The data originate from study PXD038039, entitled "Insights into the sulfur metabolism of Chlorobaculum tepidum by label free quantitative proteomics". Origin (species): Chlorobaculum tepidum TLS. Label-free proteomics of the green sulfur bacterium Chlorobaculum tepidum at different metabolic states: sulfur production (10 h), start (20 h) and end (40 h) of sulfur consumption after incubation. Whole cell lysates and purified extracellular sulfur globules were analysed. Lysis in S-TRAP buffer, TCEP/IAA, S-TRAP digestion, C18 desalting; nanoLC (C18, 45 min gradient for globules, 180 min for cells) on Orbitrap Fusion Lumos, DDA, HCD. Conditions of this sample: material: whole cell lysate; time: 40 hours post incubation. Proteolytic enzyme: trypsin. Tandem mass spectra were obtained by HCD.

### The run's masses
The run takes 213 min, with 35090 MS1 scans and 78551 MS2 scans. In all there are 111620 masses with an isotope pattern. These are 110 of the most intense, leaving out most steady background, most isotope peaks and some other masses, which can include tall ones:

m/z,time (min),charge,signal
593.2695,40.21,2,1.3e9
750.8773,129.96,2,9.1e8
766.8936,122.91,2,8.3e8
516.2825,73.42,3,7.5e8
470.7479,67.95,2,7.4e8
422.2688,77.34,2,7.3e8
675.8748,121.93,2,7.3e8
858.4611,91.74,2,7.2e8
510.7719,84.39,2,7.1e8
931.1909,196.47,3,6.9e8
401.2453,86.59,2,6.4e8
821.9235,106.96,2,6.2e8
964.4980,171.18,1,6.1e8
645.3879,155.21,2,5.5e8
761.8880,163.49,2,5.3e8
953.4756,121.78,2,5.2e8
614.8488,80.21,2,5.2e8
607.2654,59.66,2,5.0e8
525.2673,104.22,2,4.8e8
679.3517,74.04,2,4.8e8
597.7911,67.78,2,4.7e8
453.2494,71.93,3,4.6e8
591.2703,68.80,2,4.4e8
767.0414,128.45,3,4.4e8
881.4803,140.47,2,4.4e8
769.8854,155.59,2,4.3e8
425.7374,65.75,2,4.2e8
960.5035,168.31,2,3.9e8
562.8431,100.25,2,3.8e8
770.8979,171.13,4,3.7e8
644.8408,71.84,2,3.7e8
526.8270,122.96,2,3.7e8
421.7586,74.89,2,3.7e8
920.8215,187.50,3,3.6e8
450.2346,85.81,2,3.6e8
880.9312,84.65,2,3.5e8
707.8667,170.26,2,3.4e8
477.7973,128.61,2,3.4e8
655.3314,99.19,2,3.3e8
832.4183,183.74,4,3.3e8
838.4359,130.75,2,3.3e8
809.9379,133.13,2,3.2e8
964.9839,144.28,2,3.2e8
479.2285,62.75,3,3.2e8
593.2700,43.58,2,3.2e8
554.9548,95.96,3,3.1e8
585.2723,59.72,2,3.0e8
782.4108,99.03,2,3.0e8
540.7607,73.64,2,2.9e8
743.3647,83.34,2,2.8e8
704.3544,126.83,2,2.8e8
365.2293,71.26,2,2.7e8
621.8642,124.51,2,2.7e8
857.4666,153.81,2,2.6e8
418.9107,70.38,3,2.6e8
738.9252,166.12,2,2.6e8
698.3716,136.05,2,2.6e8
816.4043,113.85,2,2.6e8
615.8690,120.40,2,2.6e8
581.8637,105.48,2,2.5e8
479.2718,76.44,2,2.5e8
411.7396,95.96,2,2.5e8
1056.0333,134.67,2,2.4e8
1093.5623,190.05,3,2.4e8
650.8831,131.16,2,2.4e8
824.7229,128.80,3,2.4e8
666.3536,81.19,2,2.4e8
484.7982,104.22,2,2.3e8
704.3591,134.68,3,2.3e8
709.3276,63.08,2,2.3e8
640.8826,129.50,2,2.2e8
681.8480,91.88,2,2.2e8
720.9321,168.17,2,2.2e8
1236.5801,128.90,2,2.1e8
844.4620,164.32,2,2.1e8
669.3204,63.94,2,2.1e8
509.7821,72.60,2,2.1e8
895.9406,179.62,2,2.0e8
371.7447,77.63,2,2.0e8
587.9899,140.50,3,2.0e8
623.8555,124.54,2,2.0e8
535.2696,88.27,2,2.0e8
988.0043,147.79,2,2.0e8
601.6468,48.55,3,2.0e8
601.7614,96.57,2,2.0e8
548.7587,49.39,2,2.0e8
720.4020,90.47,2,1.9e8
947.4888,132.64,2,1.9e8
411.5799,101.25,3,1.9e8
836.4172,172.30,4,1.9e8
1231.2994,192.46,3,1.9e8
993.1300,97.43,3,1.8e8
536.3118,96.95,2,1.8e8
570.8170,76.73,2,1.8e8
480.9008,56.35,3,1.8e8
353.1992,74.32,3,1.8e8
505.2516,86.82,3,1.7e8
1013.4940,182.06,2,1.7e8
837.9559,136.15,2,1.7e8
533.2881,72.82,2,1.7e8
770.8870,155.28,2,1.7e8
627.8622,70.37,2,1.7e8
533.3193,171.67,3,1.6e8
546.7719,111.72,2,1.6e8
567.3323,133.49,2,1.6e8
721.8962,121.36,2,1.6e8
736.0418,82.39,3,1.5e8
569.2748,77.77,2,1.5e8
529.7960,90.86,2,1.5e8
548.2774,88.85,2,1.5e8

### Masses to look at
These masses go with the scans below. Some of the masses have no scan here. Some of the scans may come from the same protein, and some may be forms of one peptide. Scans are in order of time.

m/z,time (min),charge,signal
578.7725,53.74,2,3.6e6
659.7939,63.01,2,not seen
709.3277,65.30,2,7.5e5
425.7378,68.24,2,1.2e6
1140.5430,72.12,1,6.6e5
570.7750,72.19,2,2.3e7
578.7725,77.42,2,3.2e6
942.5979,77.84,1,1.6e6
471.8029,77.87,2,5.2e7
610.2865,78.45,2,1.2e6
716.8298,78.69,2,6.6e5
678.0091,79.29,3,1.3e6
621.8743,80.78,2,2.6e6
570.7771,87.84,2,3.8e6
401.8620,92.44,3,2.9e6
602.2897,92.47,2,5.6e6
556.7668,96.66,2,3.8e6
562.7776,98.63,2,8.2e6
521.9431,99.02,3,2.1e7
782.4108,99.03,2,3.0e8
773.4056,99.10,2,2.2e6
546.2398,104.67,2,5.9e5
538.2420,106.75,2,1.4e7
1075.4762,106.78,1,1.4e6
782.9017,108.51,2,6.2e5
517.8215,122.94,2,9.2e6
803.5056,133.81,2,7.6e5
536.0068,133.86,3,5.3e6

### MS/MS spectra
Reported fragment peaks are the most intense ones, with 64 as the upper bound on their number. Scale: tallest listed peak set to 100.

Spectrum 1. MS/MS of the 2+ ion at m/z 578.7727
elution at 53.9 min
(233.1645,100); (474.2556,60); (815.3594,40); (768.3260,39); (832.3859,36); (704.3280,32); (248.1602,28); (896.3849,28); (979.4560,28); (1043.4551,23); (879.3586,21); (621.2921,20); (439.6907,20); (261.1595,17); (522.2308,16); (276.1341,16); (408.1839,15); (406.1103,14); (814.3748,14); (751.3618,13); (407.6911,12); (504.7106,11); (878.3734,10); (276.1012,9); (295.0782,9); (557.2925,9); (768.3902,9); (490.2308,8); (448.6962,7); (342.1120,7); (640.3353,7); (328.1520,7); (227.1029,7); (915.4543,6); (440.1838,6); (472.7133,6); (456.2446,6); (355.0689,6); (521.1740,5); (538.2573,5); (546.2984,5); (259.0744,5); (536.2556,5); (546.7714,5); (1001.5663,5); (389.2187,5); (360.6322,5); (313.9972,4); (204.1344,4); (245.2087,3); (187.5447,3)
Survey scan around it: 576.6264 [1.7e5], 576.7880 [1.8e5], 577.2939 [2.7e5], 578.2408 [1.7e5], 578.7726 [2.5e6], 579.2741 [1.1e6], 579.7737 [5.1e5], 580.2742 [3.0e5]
Ions assigned: 248.1602 = y_2 +TK; 474.2556 = y_4 +PE; 621.2921 = y_5 +M(ox); 768.3260 = y_6 +M(ox); 896.3849 = y_7 +Q; 448.6962 = y_7++; 1043.4551 = y_8 +F; 522.2308 = y_8++; 261.1595 = b_2 +IF; 389.2187 = b_3 +Q; 536.2556 = b_4 +M(ox); 456.2446 = y_4-H2O; 557.2925 = y_5-CH4SO; 704.3280 = y_6-CH4SO; 832.3859 = y_7-CH4SO; 878.3734 = y_7-H2O; 879.3586 = y_7-NH3; 439.6907 = y_7-H2O++; 440.1838 = y_7-NH3++; 979.4560 = y_8-CH4SO; 490.2308 = y_8-CH4SO++; 233.1645 = a_2; 546.7714 = precursor-CH4SO++; 227.1029 = internal PE; 276.1012 = internal QM(ox); 276.1341 = internal FQ; 295.0782 = internal M(ox)M(ox); 328.1520 = internal PET; 521.1740 = internal M(ox)M(ox)PE
Proposed peptides:
* IFQM(ox)M(ox)PETK (0.99)
From: Outer membrane protein OmpH (ompH, Q8KFR8)

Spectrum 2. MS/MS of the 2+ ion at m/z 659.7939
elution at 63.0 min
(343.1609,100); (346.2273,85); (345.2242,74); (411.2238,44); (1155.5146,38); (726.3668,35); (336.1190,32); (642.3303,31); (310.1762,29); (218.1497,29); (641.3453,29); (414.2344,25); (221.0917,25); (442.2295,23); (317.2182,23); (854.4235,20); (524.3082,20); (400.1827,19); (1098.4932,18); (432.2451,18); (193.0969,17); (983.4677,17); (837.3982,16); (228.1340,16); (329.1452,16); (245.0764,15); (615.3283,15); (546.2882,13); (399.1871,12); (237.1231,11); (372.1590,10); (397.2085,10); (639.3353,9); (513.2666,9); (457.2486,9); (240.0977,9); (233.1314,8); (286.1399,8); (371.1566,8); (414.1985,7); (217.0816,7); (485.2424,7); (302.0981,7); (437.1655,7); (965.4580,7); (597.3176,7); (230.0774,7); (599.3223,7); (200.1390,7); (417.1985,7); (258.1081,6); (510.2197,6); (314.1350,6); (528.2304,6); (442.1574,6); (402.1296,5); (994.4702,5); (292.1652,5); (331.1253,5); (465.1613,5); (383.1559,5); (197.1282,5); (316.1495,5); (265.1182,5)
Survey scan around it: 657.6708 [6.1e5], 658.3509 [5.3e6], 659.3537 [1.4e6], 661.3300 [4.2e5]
Ions assigned: 310.1762 = y_2 +YK; 411.2238 = y_3 +T; 524.3082 = y_4 +I; 639.3353 = y_5 +D; 726.3668 = y_6 +S; 854.4235 = y_7 +Q; 983.4677 = y_8 +E; 1098.4932 = y_9 +D; 1155.5146 = y_10 +G; 221.0917 = b_2 +YG; 336.1190 = b_3 +D; 465.1613 = b_4 +E; 292.1652 = y_2-H2O; 837.3982 = y_7-NH3; 965.4580 = y_8-H2O; 193.0969 = a_2; 437.1655 = a_4; 302.0981 = internal GDE; 316.1495 = internal SDI; 331.1253 = internal QSD; 417.1985 = internal SDIT
Proposed peptides:
* YGDEQSDITYK (0.99)
From: Outer membrane protein OmpH (ompH, Q8KFR8)

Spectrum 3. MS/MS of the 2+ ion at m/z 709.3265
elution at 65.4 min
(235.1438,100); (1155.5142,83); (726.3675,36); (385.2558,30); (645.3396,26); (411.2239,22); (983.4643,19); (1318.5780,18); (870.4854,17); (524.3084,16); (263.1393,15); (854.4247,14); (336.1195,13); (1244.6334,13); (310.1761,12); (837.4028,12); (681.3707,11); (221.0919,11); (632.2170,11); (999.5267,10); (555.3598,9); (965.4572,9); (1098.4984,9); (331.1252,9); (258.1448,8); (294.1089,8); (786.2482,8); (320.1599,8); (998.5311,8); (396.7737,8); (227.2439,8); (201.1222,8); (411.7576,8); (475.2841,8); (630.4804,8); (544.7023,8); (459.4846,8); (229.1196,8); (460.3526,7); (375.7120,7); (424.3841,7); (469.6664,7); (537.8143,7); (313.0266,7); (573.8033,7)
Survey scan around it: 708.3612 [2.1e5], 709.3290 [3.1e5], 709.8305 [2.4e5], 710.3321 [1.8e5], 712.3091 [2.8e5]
Relative to scan 2, this peptide measures about 99.07 Da heavier. The peaks in common include that scan's y_2, y_3, y_4, y_6, y_7, y_8, y_9 and y_10. Moved by the same mass: scan 2's b_2 to 320.1599 (b_3 here).
Ions assigned: 310.1761 = y_2 +YK; 411.2239 = y_3 +T; 524.3084 = y_4 +I; 726.3675 = y_6 +SD; 854.4247 = y_7 +Q; 983.4643 = y_8 +E; 1098.4984 = y_9 +D; 1155.5142 = y_10 +G; 1318.5780 = y_11 +Y; 263.1393 = b_2 +VY; 320.1599 = b_3 +G; 837.4028 = y_7-NH3; 965.4572 = y_8-H2O; 235.1438 = a_2; 201.1222 = internal DI-CO; 221.0919 = internal YG; 229.1196 = internal DI; 331.1252 = internal QSD; 336.1195 = internal YGD
Proposed peptides:
* VYGDEQSDITYK (0.99)
From: Outer membrane protein OmpH (ompH, Q8KFR8)

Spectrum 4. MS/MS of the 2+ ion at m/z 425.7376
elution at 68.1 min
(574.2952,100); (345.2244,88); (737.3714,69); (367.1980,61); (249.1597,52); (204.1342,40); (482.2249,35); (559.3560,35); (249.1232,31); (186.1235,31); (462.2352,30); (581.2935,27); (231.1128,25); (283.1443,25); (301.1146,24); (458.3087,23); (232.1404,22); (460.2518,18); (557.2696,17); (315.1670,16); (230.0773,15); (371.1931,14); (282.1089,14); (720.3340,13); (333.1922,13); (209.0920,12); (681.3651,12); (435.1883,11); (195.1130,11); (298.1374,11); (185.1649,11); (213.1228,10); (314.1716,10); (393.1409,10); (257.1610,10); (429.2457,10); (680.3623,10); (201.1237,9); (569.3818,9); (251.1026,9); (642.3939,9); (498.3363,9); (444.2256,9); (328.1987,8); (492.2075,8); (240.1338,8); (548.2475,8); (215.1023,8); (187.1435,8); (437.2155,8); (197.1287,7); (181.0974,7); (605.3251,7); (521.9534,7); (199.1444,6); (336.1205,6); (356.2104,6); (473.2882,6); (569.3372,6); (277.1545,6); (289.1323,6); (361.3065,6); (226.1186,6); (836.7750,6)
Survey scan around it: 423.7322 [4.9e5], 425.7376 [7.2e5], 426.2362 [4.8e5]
Ions assigned: 204.1342 = y_2 +GK; 367.1980 = y_3 +Y; 482.2249 = y_4 +D; 581.2935 = y_5 +V; 680.3623 = y_6 +V; 186.1235 = y_2-H2O; 314.1716 = internal VVD; 336.1205 = internal DYG; 371.1931 = internal GVVD; 435.1883 = internal VDYG
Proposed peptides:
* IGVVDYGK (0.99)
From: Outer membrane protein OmpH (ompH, Q8KFR8)

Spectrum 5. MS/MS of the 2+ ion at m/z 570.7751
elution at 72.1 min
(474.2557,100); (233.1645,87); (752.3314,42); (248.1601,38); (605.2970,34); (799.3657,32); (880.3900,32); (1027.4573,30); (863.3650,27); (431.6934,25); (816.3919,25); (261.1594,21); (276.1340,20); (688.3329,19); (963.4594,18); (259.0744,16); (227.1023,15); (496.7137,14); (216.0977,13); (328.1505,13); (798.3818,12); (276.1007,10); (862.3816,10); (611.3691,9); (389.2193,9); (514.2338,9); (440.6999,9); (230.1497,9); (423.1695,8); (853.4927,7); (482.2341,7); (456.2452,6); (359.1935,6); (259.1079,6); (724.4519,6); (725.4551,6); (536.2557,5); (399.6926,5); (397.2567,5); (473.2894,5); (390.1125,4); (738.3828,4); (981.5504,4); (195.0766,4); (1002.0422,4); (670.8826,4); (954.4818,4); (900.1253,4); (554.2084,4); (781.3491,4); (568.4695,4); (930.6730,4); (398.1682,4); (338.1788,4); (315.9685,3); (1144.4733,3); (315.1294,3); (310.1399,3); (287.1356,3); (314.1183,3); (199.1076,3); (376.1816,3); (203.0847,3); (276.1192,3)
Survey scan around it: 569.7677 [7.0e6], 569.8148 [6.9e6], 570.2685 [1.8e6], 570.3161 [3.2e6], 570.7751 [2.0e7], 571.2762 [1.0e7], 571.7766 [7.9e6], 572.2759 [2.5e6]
Relative to scan 1, the neutral mass is about 16.00 Da lighter. Recurring here: that scan's b_2, b_3, b_4, y_2 and y_4. Moved by the same mass, divided by the ion's charge: scan 1's y_5 to 605.2970, y_6 to 752.3314, y_7 to 880.3900, y_7++ to 440.6999, y_8 to 1027.4573.
Ions assigned: 248.1601 = y_2 +TK; 474.2557 = y_4 +PE; 605.2970 = y_5 +M; 752.3314 = y_6 +M(ox); 880.3900 = y_7 +Q; 440.6999 = y_7++; 1027.4573 = y_8 +F; 514.2338 = y_8++; 261.1594 = b_2 +IF; 389.2193 = b_3 +Q; 536.2557 = b_4 +M(ox); 230.1497 = y_2-H2O; 359.1935 = y_3-H2O; 456.2452 = y_4-H2O; 688.3329 = y_6-CH4SO; 816.3919 = y_7-CH4SO; 862.3816 = y_7-H2O; 863.3650 = y_7-NH3; 431.6934 = y_7-H2O++; 963.4594 = y_8-CH4SO; 482.2341 = y_8-CH4SO++; 233.1645 = a_2; 199.1076 = internal PE-CO; 227.1023 = internal PE; 276.1007 = internal QM(ox); 276.1340 = internal FQ; 310.1399 = internal PET-H2O; 328.1505 = internal PET; 423.1695 = internal FQM(ox); 554.2084 = internal FQM(ox)M
Proposed peptides:
* IFQM(ox)MPETK (0.99)
From: Outer membrane protein OmpH (ompH, Q8KFR8)

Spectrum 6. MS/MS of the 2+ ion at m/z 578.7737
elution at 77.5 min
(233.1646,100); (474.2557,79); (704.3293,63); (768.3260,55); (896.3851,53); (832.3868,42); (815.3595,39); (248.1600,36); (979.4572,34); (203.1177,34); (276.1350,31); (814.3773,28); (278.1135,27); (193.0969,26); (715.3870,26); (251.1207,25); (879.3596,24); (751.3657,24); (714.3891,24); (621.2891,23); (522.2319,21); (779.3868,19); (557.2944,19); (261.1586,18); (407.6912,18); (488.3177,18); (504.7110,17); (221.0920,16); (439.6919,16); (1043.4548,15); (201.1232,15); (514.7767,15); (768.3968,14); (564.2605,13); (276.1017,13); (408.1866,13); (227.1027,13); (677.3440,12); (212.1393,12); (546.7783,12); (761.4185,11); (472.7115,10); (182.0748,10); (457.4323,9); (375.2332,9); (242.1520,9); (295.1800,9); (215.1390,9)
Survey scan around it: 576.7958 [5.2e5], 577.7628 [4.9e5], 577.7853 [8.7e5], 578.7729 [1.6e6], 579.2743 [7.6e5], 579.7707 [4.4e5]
Same precursor as scan 1, but 24 min later. The peaks in common include scan 1's b_2, y_2, y_4, y_5, y_6, y_7, y_8 and y_8++.
Ions assigned: 248.1600 = y_2 +TK; 474.2557 = y_4 +PE; 621.2891 = y_5 +M(ox); 768.3260 = y_6 +M(ox); 896.3851 = y_7 +Q; 1043.4548 = y_8 +F; 522.2319 = y_8++; 261.1586 = b_2 +IF; 557.2944 = y_5-CH4SO; 704.3293 = y_6-CH4SO; 832.3868 = y_7-CH4SO; 879.3596 = y_7-NH3; 439.6919 = y_7-H2O++; 979.4572 = y_8-CH4SO; 233.1646 = a_2
Proposed peptides:
* IFQM(ox)M(ox)PETK (0.99)
From: Outer membrane protein OmpH (ompH, Q8KFR8)

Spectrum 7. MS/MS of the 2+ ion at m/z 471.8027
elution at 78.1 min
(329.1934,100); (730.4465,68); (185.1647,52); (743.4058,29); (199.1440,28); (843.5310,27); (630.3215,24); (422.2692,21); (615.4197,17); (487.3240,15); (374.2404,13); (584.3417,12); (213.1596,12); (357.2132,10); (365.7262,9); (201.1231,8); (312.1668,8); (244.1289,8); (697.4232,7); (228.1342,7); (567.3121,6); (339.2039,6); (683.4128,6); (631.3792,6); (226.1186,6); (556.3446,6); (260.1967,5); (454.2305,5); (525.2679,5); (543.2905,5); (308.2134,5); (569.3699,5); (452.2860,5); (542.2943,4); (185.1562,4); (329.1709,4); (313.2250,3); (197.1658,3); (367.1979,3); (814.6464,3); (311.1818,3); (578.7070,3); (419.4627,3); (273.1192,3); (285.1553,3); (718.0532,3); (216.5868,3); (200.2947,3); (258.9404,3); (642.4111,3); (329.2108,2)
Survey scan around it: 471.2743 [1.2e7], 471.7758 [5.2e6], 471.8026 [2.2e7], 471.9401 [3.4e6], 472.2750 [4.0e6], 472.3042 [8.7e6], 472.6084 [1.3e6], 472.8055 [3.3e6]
Ions assigned: 260.1967 = y_2 +IK; 374.2404 = y_3 +N; 487.3240 = y_4 +L; 615.4197 = y_5 +K; 308.2134 = y_5++; 730.4465 = y_6 +D; 365.7262 = y_6++; 843.5310 = y_7 +L; 422.2692 = y_7++; 213.1596 = b_2 +VL; 569.3699 = b_5 +DKL; 683.4128 = b_6 +N; 357.2132 = y_3-NH3; 185.1647 = a_2; 228.1342 = internal LN; 244.1289 = internal DK
Proposed peptides:
* VLDKLNIK (0.99)
From: Outer membrane protein OmpH (ompH, Q8KFR8)
Probable second peptide in the scan: VVISVDPGR (2+, m/z 471.27): 199.1440 = b_2; 329.1934 = y_3; 543.2905 = y_5; 630.3215 = y_6; 743.4058 = y_7

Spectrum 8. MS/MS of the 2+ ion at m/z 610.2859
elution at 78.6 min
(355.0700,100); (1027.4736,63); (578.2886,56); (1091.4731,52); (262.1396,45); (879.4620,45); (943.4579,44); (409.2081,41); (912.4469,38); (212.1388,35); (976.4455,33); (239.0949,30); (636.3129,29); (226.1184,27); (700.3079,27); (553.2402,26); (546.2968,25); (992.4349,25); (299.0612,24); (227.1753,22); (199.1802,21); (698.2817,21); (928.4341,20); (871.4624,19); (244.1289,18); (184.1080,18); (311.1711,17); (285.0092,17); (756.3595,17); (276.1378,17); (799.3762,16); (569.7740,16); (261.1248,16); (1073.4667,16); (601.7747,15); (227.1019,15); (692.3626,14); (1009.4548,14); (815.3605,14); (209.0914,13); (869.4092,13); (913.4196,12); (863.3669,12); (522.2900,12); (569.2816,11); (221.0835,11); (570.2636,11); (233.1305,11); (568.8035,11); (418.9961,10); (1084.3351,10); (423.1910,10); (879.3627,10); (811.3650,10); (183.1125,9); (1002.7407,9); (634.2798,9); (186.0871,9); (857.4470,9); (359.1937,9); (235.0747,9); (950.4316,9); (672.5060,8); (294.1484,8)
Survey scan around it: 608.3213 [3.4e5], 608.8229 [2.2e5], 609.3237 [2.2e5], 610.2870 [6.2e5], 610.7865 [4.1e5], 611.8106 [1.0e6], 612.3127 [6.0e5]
Ions assigned: 262.1396 = y_2 +DK; 409.2081 = y_3 +F; 522.2900 = y_4 +I; 756.3595 = y_6 +SM(ox); 976.4455 = y_8 +GY; 1091.4731 = y_9 +D; 244.1289 = b_2 +KD; 698.2817 = b_6; 811.3650 = b_7 +I; 1073.4667 = b_9 +FD; 692.3626 = y_6-CH4SO; 912.4469 = y_8-CH4SO; 1027.4736 = y_9-CH4SO; 226.1184 = b_2-H2O; 227.1019 = b_2-NH3; 634.2798 = b_6-CH4SO; 578.2886 = precursor-CH4SO++; 601.7747 = precursor-NH3++
Proposed peptides:
* KDGYSM(ox)IFDK (0.99)
From: Outer membrane protein OmpH (ompH, Q8KFR8)

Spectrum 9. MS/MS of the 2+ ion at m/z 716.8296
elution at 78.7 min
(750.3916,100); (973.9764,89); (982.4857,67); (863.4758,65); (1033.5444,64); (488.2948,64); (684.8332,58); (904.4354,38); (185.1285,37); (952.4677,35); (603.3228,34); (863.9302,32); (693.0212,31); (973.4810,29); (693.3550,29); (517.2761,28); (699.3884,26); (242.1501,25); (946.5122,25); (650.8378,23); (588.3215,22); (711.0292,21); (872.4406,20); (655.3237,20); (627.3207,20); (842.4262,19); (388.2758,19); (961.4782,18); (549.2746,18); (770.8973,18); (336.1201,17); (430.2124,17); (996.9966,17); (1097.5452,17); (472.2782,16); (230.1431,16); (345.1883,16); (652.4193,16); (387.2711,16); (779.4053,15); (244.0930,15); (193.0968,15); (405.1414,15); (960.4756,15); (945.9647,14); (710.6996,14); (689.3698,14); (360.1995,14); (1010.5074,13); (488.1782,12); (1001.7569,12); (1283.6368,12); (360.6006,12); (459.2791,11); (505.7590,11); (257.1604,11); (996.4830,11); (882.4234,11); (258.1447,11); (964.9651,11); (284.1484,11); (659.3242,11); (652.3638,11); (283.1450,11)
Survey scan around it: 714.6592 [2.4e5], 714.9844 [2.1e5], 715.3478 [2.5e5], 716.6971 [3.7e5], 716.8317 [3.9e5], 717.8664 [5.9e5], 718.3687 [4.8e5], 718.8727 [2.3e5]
Ions assigned: 360.1995 = y_3 +NAR; 488.2948 = y_4 +K; 603.3228 = y_5 +D; 750.3916 = y_6 +F; 863.4758 = y_7 +I; 1010.5074 = y_8 +M(ox); 505.7590 = y_8++; 1097.5452 = y_9 +S; 549.2746 = y_9++; 659.3242 = y_11++ +GY; 336.1201 = b_3 +DGY; 946.5122 = y_8-CH4SO; 1033.5444 = y_9-CH4SO; 517.2761 = y_9-CH4SO++; 627.3207 = y_11-CH4SO++; 405.1414 = b_4-H2O; 684.8332 = precursor-CH4SO++
Proposed peptides:
* DGYSM(ox)IFDKNAR (0.99)
From: Outer membrane protein OmpH (ompH, Q8KFR8)

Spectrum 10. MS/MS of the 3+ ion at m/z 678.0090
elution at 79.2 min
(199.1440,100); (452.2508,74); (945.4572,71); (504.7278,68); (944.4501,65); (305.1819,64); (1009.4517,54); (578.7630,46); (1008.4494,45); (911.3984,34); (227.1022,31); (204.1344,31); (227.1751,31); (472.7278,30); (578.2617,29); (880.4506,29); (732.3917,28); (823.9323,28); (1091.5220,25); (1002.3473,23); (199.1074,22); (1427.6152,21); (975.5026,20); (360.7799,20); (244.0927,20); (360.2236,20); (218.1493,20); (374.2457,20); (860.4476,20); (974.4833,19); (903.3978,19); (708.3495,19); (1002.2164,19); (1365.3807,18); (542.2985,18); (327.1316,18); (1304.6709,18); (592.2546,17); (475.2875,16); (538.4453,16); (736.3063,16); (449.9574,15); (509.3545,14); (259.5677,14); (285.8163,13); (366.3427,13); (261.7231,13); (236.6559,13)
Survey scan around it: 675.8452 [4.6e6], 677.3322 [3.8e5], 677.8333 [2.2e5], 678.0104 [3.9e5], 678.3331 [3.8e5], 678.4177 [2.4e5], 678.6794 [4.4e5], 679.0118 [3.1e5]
Ions assigned: 218.1493 = y_2 +AK; 732.3917 = y_7; 860.4476 = y_8 +Q; 974.4833 = y_9 +N; 1304.6709 = y_12 +AMK; 823.9323 = y_15++ +TLQ; 945.4572 = y_17++ +DQ; 708.3495 = y_13-NH3++
Proposed peptides:
* AADQTLQAMKNQSNAELAK (0.90)
From: Outer membrane protein OmpH (ompH, Q8KFR8)

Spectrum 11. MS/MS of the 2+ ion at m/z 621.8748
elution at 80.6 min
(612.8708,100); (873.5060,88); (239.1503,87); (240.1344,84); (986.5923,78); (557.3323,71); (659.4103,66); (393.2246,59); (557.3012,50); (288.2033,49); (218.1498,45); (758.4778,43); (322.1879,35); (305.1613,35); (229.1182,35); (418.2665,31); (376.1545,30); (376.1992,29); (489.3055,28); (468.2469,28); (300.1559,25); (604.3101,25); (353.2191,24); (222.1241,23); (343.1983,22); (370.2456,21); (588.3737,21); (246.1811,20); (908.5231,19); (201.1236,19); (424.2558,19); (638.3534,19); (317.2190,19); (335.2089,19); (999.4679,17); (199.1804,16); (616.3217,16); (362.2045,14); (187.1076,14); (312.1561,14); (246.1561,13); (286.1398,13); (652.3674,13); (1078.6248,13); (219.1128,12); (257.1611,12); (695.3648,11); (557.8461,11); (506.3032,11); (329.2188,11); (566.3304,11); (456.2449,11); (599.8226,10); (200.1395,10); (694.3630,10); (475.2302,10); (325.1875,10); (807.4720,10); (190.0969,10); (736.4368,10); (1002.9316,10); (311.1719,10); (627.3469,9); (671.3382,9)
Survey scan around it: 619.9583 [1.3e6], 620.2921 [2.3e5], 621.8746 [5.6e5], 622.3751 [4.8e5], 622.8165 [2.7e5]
Ions assigned: 218.1498 = y_2 +AK; 317.2190 = y_3 +V; 418.2665 = y_4 +T; 489.3055 = y_5 +A; 588.3737 = y_6 +V; 659.4103 = y_7 +A; 758.4778 = y_8 +V; 873.5060 = y_9 +D; 986.5923 = y_10 +I; 557.8461 = y_11++ +K; 257.1611 = b_2 +QK; 370.2456 = b_3 +I; 200.1395 = y_2-H2O; 201.1236 = y_2-NH3; 239.1503 = b_2-H2O; 240.1344 = b_2-NH3; 353.2191 = b_3-NH3; 468.2469 = b_4-NH3; 566.3304 = b_5-H2O; 638.3534 = b_6-NH3; 736.4368 = b_7-H2O; 807.4720 = b_8-H2O; 908.5231 = b_9-H2O; 1078.6248 = b_11-H2O; 612.8708 = precursor-H2O++; 229.1182 = internal ID; 286.1398 = internal DVA; 343.1983 = internal AVAT
Proposed peptides:
* QKIDVAVATVAK (0.99)
From: Outer membrane protein OmpH (ompH, Q8KFR8)

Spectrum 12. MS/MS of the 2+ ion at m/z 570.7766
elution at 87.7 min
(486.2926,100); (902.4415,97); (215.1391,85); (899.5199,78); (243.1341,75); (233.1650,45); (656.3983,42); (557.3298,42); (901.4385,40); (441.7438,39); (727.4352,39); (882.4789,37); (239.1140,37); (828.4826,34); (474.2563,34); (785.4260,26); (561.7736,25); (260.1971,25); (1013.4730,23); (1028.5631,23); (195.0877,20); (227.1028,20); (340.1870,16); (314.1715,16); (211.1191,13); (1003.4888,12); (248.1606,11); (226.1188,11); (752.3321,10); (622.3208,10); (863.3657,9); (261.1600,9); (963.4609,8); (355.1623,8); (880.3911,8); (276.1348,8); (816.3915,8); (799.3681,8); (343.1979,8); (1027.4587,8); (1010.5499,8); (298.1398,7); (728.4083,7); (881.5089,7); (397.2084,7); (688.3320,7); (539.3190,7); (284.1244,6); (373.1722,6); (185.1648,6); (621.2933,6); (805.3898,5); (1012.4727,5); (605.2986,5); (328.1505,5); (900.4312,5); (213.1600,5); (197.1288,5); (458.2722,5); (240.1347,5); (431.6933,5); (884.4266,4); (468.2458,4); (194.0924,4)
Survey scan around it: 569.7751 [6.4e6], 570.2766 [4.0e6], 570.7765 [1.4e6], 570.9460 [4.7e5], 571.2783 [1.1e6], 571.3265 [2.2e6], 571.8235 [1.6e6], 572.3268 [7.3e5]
Ions assigned: 248.1606 = y_2 +TK; 474.2563 = y_4 +PE; 621.2933 = y_5 +M(ox); 752.3321 = y_6 +M; 880.3911 = y_7 +Q; 1027.4587 = y_8 +F; 261.1600 = b_2 +IF; 688.3320 = y_6-CH4SO; 816.3915 = y_7-CH4SO; 863.3657 = y_7-NH3; 431.6933 = y_7-H2O++; 963.4609 = y_8-CH4SO; 233.1650 = a_2; 561.7736 = precursor-H2O++
Proposed peptides:
* IFQMM(ox)PETK (0.50)
* IFQM(ox)MPETK (0.40)
Too few site-determining ions to place the modification firmly.
From: Outer membrane protein OmpH (ompH, Q8KFR8)

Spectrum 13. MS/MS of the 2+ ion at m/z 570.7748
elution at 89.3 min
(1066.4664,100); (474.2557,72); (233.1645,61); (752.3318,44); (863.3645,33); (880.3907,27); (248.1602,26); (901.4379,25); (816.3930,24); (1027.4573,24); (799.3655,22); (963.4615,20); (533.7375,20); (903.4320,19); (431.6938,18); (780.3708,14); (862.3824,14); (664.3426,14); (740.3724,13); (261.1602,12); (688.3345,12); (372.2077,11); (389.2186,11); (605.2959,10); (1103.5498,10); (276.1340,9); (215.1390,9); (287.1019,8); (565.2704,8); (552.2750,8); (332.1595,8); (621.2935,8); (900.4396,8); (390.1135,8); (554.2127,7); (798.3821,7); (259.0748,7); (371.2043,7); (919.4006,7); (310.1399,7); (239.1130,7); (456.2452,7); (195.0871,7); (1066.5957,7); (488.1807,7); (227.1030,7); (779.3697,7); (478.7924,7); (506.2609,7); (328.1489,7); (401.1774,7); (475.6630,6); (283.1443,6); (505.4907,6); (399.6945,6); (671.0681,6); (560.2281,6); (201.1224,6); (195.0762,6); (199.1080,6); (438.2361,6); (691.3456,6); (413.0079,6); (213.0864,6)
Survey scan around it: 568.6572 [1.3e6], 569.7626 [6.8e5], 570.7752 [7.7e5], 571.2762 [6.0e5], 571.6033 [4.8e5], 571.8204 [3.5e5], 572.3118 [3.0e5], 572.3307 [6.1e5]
The same precursor as scan 5, but 17 min later. A modification may sit on another residue here, which would move the fragments between the two sites. Recurring here: scan 5's b_2, b_3, y_2, y_4, y_6, y_7 and y_8.
Ions assigned: 248.1602 = y_2 +TK; 474.2557 = y_4 +PE; 621.2935 = y_5 +M(ox); 752.3318 = y_6 +M; 880.3907 = y_7 +Q; 1027.4573 = y_8 +F; 261.1602 = b_2 +IF; 389.2186 = b_3 +Q; 456.2452 = y_4-H2O; 688.3345 = y_6-CH4SO; 816.3930 = y_7-CH4SO; 862.3824 = y_7-H2O; 863.3645 = y_7-NH3; 431.6938 = y_7-H2O++; 963.4615 = y_8-CH4SO; 371.2043 = b_3-H2O; 233.1645 = a_2; 310.1399 = internal PET-H2O; 328.1489 = internal PET; 554.2127 = internal FQMM(ox)
Proposed peptides:
* IFQMM(ox)PETK (0.70)
* IFQM(ox)MPETK (0.30)
Too few site-determining ions to place the modification firmly.
From: Outer membrane protein OmpH (ompH, Q8KFR8)

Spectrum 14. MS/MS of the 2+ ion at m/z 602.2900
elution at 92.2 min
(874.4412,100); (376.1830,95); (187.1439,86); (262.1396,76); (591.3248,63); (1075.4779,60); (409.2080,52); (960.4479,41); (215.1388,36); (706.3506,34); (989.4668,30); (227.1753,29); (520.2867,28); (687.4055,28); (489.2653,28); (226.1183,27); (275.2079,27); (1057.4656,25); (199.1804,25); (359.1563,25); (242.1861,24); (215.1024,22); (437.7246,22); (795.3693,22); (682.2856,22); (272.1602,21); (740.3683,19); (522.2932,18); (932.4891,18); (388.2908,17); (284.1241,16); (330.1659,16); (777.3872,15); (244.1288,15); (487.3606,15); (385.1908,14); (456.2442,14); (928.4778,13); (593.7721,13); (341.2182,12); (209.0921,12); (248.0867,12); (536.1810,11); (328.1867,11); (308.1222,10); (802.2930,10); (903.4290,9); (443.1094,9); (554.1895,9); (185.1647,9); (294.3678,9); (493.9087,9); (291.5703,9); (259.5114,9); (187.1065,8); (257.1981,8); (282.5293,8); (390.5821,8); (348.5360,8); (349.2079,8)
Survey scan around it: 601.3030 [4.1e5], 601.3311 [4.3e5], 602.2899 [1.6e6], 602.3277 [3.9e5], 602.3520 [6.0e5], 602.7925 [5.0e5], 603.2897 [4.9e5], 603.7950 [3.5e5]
Relative to scan 8, this peptide measures about 15.99 Da lighter. The peaks in common include that scan's b_2, y_2, y_3 and y_4. Shifted by that mass: scan 8's b_6 to 682.2856, b_7 to 795.3693, b_9 to 1057.4656, y_6 to 740.3683, y_8 to 960.4479.
Ions assigned: 262.1396 = y_2 +DK; 409.2080 = y_3 +F; 522.2932 = y_4 +I; 740.3683 = y_6 +SM; 903.4290 = y_7 +Y; 960.4479 = y_8 +G; 1075.4779 = y_9 +D; 244.1288 = b_2 +KD; 682.2856 = b_6; 795.3693 = b_7 +I; 1057.4656 = b_9 +FD; 226.1183 = b_2-H2O; 284.1241 = b_3-NH3; 593.7721 = precursor-NH3++; 308.1222 = internal GYS
Proposed peptides:
* KDGYSMIFDK (0.99)
From: Outer membrane protein OmpH (ompH, Q8KFR8)
Probable second peptide in the scan: TLDPADAPTFR (2+, m/z 602.30): 215.1388 = b_2; 330.1659 = b_3; 520.2867 = y_4; 591.3248 = y_5; 706.3506 = y_6; 777.3872 = y_7; 874.4412 = y_8; 989.4668 = y_9

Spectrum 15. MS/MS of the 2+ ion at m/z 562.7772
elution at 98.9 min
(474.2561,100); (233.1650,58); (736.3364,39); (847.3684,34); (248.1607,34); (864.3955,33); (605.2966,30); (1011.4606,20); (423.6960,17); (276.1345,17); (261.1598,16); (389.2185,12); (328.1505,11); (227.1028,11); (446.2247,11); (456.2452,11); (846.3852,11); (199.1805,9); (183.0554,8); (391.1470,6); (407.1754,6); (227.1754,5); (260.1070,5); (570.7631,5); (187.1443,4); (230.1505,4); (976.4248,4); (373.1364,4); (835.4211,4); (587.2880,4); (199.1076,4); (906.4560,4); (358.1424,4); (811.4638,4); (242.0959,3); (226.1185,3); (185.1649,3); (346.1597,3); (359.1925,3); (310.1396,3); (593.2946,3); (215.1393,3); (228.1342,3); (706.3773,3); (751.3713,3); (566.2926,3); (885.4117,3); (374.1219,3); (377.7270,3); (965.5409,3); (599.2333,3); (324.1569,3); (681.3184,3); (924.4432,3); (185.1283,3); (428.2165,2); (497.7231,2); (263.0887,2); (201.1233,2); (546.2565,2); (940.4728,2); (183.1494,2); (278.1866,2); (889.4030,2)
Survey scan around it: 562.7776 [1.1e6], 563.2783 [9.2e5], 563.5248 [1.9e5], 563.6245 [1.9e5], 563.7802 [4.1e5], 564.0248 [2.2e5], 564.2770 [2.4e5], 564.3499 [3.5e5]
Relative to scan 5, this peptide measures about 16.00 Da lighter. The peaks in common include scan 5's b_2, b_3, y_2, y_4 and y_5. Shifted by that mass: that scan's y_6 to 736.3364, y_7 to 864.3955, y_8 to 1011.4606.
Ions assigned: 248.1607 = y_2 +TK; 474.2561 = y_4 +PE; 605.2966 = y_5 +M; 736.3364 = y_6 +M; 864.3955 = y_7 +Q; 1011.4606 = y_8 +F; 261.1598 = b_2 +IF; 389.2185 = b_3 +Q; 230.1505 = y_2-H2O; 359.1925 = y_3-H2O; 456.2452 = y_4-H2O; 587.2880 = y_5-H2O; 846.3852 = y_7-H2O; 847.3684 = y_7-NH3; 423.6960 = y_7-H2O++; 497.7231 = y_8-NH3++; 233.1650 = a_2; 199.1076 = internal PE-CO; 227.1028 = internal PE; 260.1070 = internal QM; 263.0887 = internal MM; 276.1345 = internal FQ; 310.1396 = internal PET-H2O; 328.1505 = internal PET; 358.1424 = internal MPE; 391.1470 = internal QMM; 407.1754 = internal FQM
Proposed peptides:
* IFQMMPETK (0.99)
From: Outer membrane protein OmpH (ompH, Q8KFR8)

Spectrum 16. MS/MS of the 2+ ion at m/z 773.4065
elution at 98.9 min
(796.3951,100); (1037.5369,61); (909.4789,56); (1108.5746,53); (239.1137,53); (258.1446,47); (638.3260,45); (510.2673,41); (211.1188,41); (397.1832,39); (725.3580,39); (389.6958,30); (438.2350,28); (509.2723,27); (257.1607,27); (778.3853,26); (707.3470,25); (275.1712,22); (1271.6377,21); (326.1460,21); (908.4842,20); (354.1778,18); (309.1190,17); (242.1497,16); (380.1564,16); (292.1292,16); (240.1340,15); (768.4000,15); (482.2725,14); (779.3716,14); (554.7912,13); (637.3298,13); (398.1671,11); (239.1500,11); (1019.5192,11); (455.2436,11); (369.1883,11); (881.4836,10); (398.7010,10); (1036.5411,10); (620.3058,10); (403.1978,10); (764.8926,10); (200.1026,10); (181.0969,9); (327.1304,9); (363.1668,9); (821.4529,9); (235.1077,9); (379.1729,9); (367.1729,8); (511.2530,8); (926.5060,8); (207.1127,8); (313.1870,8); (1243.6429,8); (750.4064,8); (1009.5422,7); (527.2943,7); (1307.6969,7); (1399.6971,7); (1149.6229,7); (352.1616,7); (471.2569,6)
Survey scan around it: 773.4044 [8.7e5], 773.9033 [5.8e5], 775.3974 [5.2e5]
Ions assigned: 275.1712 = y_2 +QK; 438.2350 = y_3 +Y; 509.2723 = y_4 +A; 637.3298 = y_5 +Q; 821.4529 = y_7 +AI; 908.4842 = y_8 +S; 1036.5411 = y_9 +Q; 1149.6229 = y_10 +L; 326.1460 = b_3 +QQS(-h2o); 397.1832 = b_4 +A; 510.2673 = b_5 +L; 638.3260 = b_6 +Q; 725.3580 = b_7 +S; 796.3951 = b_8 +A; 909.4789 = b_9 +I; 1037.5369 = b_10 +Q; 1108.5746 = b_11 +A; 1271.6377 = b_12 +Y; 1399.6971 = b_13 +Q; 257.1607 = y_2-H2O; 258.1446 = y_2-NH3; 239.1137 = b_2-H2O; 309.1190 = b_3-NH3; 379.1729 = b_4-H2O; 380.1564 = b_4-NH3; 707.3470 = b_7-H2O; 778.3853 = b_8-H2O; 779.3716 = b_8-NH3; 1019.5192 = b_10-H2O; 369.1883 = a_4; 482.2725 = a_5; 768.4000 = a_8; 881.4836 = a_9; 1009.5422 = a_10; 1243.6429 = a_12; 764.8926 = precursor-NH3++; 200.1026 = internal QA; 207.1127 = internal AY-CO; 235.1077 = internal AY; 242.1497 = internal LQ; 292.1292 = internal YQ; 313.1870 = internal ALQ; 363.1668 = internal QAY
Proposed peptides:
* QQS(-h2o)ALQSAIQAYQK (0.40)
From: Outer membrane protein OmpH (ompH, Q8KFR8), if the peptide is right

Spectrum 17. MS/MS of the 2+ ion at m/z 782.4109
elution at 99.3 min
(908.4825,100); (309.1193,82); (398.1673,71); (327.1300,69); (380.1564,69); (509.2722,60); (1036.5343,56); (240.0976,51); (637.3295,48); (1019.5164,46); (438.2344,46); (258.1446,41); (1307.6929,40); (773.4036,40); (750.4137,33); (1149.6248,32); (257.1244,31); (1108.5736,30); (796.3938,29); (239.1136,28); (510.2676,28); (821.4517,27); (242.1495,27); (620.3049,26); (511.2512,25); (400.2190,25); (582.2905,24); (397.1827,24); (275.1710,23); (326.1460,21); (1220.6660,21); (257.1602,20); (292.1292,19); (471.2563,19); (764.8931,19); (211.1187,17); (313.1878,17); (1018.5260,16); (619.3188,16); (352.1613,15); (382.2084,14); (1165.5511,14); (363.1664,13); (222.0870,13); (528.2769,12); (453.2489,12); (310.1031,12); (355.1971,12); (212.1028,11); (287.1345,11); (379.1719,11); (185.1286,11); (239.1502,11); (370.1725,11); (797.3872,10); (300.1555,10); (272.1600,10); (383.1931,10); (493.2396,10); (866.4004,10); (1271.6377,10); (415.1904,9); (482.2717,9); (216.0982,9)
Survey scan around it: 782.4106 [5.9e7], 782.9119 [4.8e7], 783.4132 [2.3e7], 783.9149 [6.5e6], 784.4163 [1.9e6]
Ions assigned: 275.1710 = y_2 +QK; 438.2344 = y_3 +Y; 509.2722 = y_4 +A; 637.3295 = y_5 +Q; 750.4137 = y_6 +I; 821.4517 = y_7 +A; 908.4825 = y_8 +S; 1036.5343 = y_9 +Q; 1149.6248 = y_10 +L; 1220.6660 = y_11 +A; 1307.6929 = y_12 +S; 257.1244 = b_2 +QQ; 415.1904 = b_4 +SA; 528.2769 = b_5 +L; 257.1602 = y_2-H2O; 258.1446 = y_2-NH3; 620.3049 = y_5-NH3; 1018.5260 = y_9-H2O; 1019.5164 = y_9-NH3; 239.1136 = b_2-H2O; 240.0976 = b_2-NH3; 326.1460 = b_3-H2O; 327.1300 = b_3-NH3; 397.1827 = b_4-H2O; 398.1673 = b_4-NH3; 510.2676 = b_5-H2O; 511.2512 = b_5-NH3; 796.3938 = b_8-H2O; 1108.5736 = b_11-H2O; 1271.6377 = b_12-H2O; 773.4036 = precursor-H2O++; 185.1286 = internal AL; 216.0982 = internal QS; 242.1495 = internal LQ; 272.1600 = internal SAL; 287.1345 = internal QSA; 292.1292 = internal YQ; 313.1878 = internal ALQ; 363.1664 = internal QAY; 400.2190 = internal QSAL
Proposed peptides:
* QQSALQSAIQAYQK (0.99)
From: Outer membrane protein OmpH (ompH, Q8KFR8)

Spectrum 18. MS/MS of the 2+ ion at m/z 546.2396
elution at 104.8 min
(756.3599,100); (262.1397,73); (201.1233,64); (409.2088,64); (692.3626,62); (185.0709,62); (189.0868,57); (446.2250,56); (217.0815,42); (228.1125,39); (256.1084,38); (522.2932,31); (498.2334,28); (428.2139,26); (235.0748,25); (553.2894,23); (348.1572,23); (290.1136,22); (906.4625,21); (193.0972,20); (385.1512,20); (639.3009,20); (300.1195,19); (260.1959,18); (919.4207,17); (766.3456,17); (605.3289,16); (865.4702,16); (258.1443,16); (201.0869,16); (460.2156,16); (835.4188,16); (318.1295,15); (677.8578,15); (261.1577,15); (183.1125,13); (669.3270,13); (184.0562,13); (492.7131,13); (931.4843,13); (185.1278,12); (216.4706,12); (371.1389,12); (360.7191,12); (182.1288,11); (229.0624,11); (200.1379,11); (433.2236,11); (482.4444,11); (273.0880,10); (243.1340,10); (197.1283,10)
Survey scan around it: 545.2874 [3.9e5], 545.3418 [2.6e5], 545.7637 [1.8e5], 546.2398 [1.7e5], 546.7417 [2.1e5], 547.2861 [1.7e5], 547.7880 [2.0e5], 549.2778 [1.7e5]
Compared with scan 8, the neutral mass is about 128.09 Da lighter. Recurring here: scan 8's y_2, y_3, y_4 and y_6.
Ions assigned: 262.1397 = y_2 +DK; 409.2088 = y_3 +F; 522.2932 = y_4 +I; 669.3270 = y_5 +M(ox); 756.3599 = y_6 +S; 919.4207 = y_7 +Y; 460.2156 = y_7++; 605.3289 = y_5-CH4SO; 692.3626 = y_6-CH4SO; 428.2139 = y_7-CH4SO++; 766.3456 = b_7-CH4SO; 348.1572 = internal SM(ox)I
Proposed peptides:
* DGYSM(ox)IFDK (0.99)
From: Outer membrane protein OmpH (ompH, Q8KFR8)

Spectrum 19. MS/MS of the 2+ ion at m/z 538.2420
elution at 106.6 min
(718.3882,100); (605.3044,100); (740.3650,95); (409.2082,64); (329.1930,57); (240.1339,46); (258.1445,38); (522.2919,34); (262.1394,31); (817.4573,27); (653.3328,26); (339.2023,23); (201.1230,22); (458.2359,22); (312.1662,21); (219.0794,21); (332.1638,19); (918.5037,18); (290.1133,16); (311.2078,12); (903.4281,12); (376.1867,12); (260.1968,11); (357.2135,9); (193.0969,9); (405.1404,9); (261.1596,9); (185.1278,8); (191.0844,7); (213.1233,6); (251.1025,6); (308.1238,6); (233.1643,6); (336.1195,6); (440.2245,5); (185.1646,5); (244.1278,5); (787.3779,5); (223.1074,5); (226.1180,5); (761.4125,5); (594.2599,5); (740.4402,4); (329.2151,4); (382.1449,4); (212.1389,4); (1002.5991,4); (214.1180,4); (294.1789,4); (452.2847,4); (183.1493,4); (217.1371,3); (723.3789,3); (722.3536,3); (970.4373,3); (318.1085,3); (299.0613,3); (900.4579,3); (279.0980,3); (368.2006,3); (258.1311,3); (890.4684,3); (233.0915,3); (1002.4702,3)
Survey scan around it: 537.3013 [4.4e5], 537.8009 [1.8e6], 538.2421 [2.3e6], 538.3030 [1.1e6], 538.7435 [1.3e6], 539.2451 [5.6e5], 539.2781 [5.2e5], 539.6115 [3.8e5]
Relative to scan 18, this peptide measures about 16.00 Da lighter. Shared peaks include that scan's y_2, y_3 and y_4. Moved by the same mass: scan 18's y_5 to 653.3328, y_6 to 740.3650, y_7 to 903.4281.
Ions assigned: 262.1394 = y_2 +DK; 409.2082 = y_3 +F; 522.2919 = y_4 +I; 653.3328 = y_5 +M; 740.3650 = y_6 +S; 903.4281 = y_7 +Y; 336.1195 = b_3 +DGY; 244.1278 = y_2-H2O; 722.3536 = y_6-H2O; 318.1085 = b_3-H2O; 405.1404 = b_4-H2O; 308.1238 = a_3; 332.1638 = internal SMI; 376.1867 = internal IFD; 382.1449 = internal YSM
Proposed peptides:
* DGYSMIFDK (0.99)
From: Outer membrane protein OmpH (ompH, Q8KFR8)
Probable second peptide in the scan: GVTVIFEPGR (2+, m/z 537.80): 258.1445 = b_3; 329.1930 = y_3; 357.2135 = b_4; 458.2359 = y_4; 605.3044 = y_5; 718.3882 = y_6; 817.4573 = y_7; 918.5037 = y_8

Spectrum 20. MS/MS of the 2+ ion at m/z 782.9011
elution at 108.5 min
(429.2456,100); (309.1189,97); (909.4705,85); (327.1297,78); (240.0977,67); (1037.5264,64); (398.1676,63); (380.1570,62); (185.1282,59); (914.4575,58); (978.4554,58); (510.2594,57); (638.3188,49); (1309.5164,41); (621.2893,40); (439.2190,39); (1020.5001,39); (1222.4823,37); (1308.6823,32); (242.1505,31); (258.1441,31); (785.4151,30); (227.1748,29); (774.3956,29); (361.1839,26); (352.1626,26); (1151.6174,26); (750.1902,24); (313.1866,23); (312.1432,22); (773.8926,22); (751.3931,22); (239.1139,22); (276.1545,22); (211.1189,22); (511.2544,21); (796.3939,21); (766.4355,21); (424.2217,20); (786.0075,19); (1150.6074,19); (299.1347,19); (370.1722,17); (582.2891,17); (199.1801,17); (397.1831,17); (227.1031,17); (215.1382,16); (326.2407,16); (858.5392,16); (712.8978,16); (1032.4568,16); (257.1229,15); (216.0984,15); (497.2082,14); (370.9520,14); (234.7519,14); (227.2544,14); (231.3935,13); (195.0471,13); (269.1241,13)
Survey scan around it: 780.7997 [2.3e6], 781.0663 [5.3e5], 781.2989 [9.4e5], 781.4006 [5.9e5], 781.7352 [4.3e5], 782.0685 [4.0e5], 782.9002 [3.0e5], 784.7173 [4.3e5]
Compared with scan 17, this peptide measures about 0.98 Da heavier. Shared peaks include that scan's b_2. Shifted by that mass: that scan's y_2 to 276.1545, y_3 to 439.2190, y_4 to 510.2594, y_5 to 638.3188, y_6 to 751.3931.
Ions assigned: 276.1545 = y_2 +Q(deam)K; 439.2190 = y_3 +Y; 510.2594 = y_4 +A; 638.3188 = y_5 +Q; 751.3931 = y_6 +I; 909.4705 = y_8 +SA; 1037.5264 = y_9 +Q; 1150.6074 = y_10 +L; 1308.6823 = y_12 +SA; 257.1229 = b_2 +QQ; 258.1441 = y_2-H2O; 621.2893 = y_5-NH3; 1020.5001 = y_9-NH3; 239.1139 = b_2-H2O; 240.0977 = b_2-NH3; 327.1297 = b_3-NH3; 397.1831 = b_4-H2O; 398.1676 = b_4-NH3; 511.2544 = b_5-NH3; 796.3939 = b_8-H2O; 773.8926 = precursor-H2O++; 774.3956 = precursor-NH3++; 185.1282 = internal AL; 216.0984 = internal QS; 242.1505 = internal LQ; 313.1866 = internal ALQ; 1151.6174 = y_10 M+1
Proposed peptides:
* QQSALQSAIQAYQ(deam)K (0.99)
From: Outer membrane protein OmpH (ompH, Q8KFR8)

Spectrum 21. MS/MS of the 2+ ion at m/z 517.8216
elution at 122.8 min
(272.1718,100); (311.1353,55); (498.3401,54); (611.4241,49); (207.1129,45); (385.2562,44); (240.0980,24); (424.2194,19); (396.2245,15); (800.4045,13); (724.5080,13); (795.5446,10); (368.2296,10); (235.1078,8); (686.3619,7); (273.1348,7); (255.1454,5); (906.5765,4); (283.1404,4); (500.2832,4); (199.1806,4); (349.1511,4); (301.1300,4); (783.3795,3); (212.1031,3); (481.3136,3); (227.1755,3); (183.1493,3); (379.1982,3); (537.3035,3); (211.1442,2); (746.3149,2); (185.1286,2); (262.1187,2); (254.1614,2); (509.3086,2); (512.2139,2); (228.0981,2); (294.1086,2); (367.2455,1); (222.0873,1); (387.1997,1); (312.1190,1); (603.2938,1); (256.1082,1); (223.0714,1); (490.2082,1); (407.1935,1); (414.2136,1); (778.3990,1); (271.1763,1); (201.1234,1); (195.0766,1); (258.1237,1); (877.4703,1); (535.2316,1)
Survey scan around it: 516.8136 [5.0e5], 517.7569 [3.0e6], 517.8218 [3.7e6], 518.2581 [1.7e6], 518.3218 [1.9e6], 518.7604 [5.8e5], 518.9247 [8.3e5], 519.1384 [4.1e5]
Ions assigned: 385.2562 = y_3 +PIR; 498.3401 = y_4 +I; 611.4241 = y_5 +I; 724.5080 = y_6 +L; 795.5446 = y_7 +A; 240.0980 = b_2 +(pyro)-EQ; 311.1353 = b_3 +A; 424.2194 = b_4 +L; 537.3035 = b_5 +I; 271.1763 = y_2-NH3; 367.2455 = y_3-H2O; 368.2296 = y_3-NH3; 481.3136 = y_4-NH3; 906.5765 = y_8-NH3; 222.0873 = b_2-H2O; 223.0714 = b_2-NH3; 294.1086 = b_3-NH3; 407.1935 = b_4-NH3; 212.1031 = a_2; 283.1404 = a_3; 396.2245 = a_4; 509.3086 = precursor-NH3++; 183.1493 = internal IP-CO; 185.1286 = internal AL; 199.1806 = internal LI-CO; 211.1442 = internal IP; 227.1755 = internal LI
Proposed peptides:
* (pyro)-EQALIIPIR (0.70)
From: Outer membrane protein OmpH (ompH, Q8KFR8), if the peptide is right

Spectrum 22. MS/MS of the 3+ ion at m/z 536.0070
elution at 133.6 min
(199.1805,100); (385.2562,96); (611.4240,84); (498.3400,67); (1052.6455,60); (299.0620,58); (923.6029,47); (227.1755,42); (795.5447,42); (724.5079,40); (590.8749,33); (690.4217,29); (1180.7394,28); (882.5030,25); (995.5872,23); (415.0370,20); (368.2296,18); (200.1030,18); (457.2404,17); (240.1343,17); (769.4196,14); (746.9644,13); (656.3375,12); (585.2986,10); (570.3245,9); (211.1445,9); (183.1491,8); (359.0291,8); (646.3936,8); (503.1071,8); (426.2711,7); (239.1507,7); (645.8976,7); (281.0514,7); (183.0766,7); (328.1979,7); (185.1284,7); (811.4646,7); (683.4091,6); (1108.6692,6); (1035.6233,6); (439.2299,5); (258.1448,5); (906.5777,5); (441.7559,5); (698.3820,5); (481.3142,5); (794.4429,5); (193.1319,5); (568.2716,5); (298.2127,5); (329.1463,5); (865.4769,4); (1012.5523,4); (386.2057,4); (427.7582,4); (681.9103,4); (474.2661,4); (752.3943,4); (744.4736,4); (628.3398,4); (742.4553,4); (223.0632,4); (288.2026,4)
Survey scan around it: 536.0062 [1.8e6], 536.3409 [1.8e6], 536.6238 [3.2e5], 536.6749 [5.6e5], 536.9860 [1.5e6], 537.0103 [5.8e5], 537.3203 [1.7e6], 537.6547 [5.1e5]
Ions assigned: 288.2026 = y_2 +IR; 385.2562 = y_3 +P; 193.1319 = y_3++; 498.3400 = y_4 +I; 611.4240 = y_5 +I; 724.5079 = y_6 +L; 795.5447 = y_7 +A; 923.6029 = y_8 +Q; 1052.6455 = y_9 +E; 1180.7394 = y_10 +K; 590.8749 = y_10++; 690.4217 = y_12++ +AQ; 746.9644 = y_13++ +L; 227.1755 = b_2 +LL; 298.2127 = b_3 +A; 426.2711 = b_4 +Q; 683.4091 = b_6 +KE; 811.4646 = b_7 +Q; 882.5030 = b_8 +A; 441.7559 = b_8++; 995.5872 = b_9 +L; 1108.6692 = b_10 +I; 368.2296 = y_3-NH3; 481.3142 = y_4-NH3; 906.5777 = y_8-NH3; 1035.6233 = y_9-NH3; 645.8976 = y_11-H2O++; 646.3936 = y_11-NH3++; 681.9103 = y_12-NH3++; 794.4429 = b_7-NH3; 865.4769 = b_8-NH3; 199.1805 = a_2; 183.1491 = internal IP-CO; 185.1284 = internal LA; 200.1030 = internal AQ; 211.1445 = internal IP; 240.1343 = internal KE-H2O; 258.1448 = internal KE; 328.1979 = internal AQK; 329.1463 = internal EQA; 386.2057 = internal QKE; 457.2404 = internal AQKE
Proposed peptides:
* LLAQKEQALIIPIR (0.99)
From: Outer membrane protein OmpH (ompH, Q8KFR8)

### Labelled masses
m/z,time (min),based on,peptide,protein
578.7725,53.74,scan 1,IFQM(ox)M(ox)PETK,ompH
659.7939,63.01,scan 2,YGDEQSDITYK,ompH
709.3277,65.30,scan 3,VYGDEQSDITYK,ompH
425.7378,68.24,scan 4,IGVVDYGK,ompH
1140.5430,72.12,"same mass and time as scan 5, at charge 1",IFQM(ox)MPETK,ompH
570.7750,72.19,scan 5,IFQM(ox)MPETK,ompH
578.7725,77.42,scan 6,IFQM(ox)M(ox)PETK,ompH
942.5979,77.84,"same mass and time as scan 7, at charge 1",VLDKLNIK,ompH
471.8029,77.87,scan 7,VLDKLNIK,ompH
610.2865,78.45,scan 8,KDGYSM(ox)IFDK,ompH
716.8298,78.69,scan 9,DGYSM(ox)IFDKNAR,ompH
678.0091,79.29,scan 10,AADQTLQAMKNQSNAELAK,ompH
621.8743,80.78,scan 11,QKIDVAVATVAK,ompH
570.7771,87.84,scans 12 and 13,IFQMM(ox)PETK (site uncertain),ompH
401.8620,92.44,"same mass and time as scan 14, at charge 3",KDGYSMIFDK,ompH
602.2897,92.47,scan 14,KDGYSMIFDK,ompH
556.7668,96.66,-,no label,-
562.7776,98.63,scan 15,IFQMMPETK,ompH
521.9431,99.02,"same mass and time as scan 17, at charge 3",QQSALQSAIQAYQK,ompH
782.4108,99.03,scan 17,QQSALQSAIQAYQK,ompH
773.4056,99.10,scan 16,QQS(-h2o)ALQSAIQAYQK (only a guess),"ompH, if the peptide is right"
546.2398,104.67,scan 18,DGYSM(ox)IFDK,ompH
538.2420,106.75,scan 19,DGYSMIFDK,ompH
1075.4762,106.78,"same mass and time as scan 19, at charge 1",DGYSMIFDK,ompH
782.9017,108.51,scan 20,QQSALQSAIQAYQ(deam)K,ompH
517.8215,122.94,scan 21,(pyro)-EQALIIPIR (uncertain),"ompH, if the peptide is right"
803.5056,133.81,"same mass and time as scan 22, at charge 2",LLAQKEQALIIPIR,ompH
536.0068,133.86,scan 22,LLAQKEQALIIPIR,ompH

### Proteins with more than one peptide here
- Scans 1, 2, 3, 4, 5, 6, 7, 8, 9, 10, 11, 12, 13, 14, 15, 17, 18, 19, 20 and 22: 12 peptides of Outer membrane protein OmpH (ompH, Q8KFR8). These scans cover residues 47-96 and 125-183 of its 183 residues. Scans 16 and 21 may belong here too.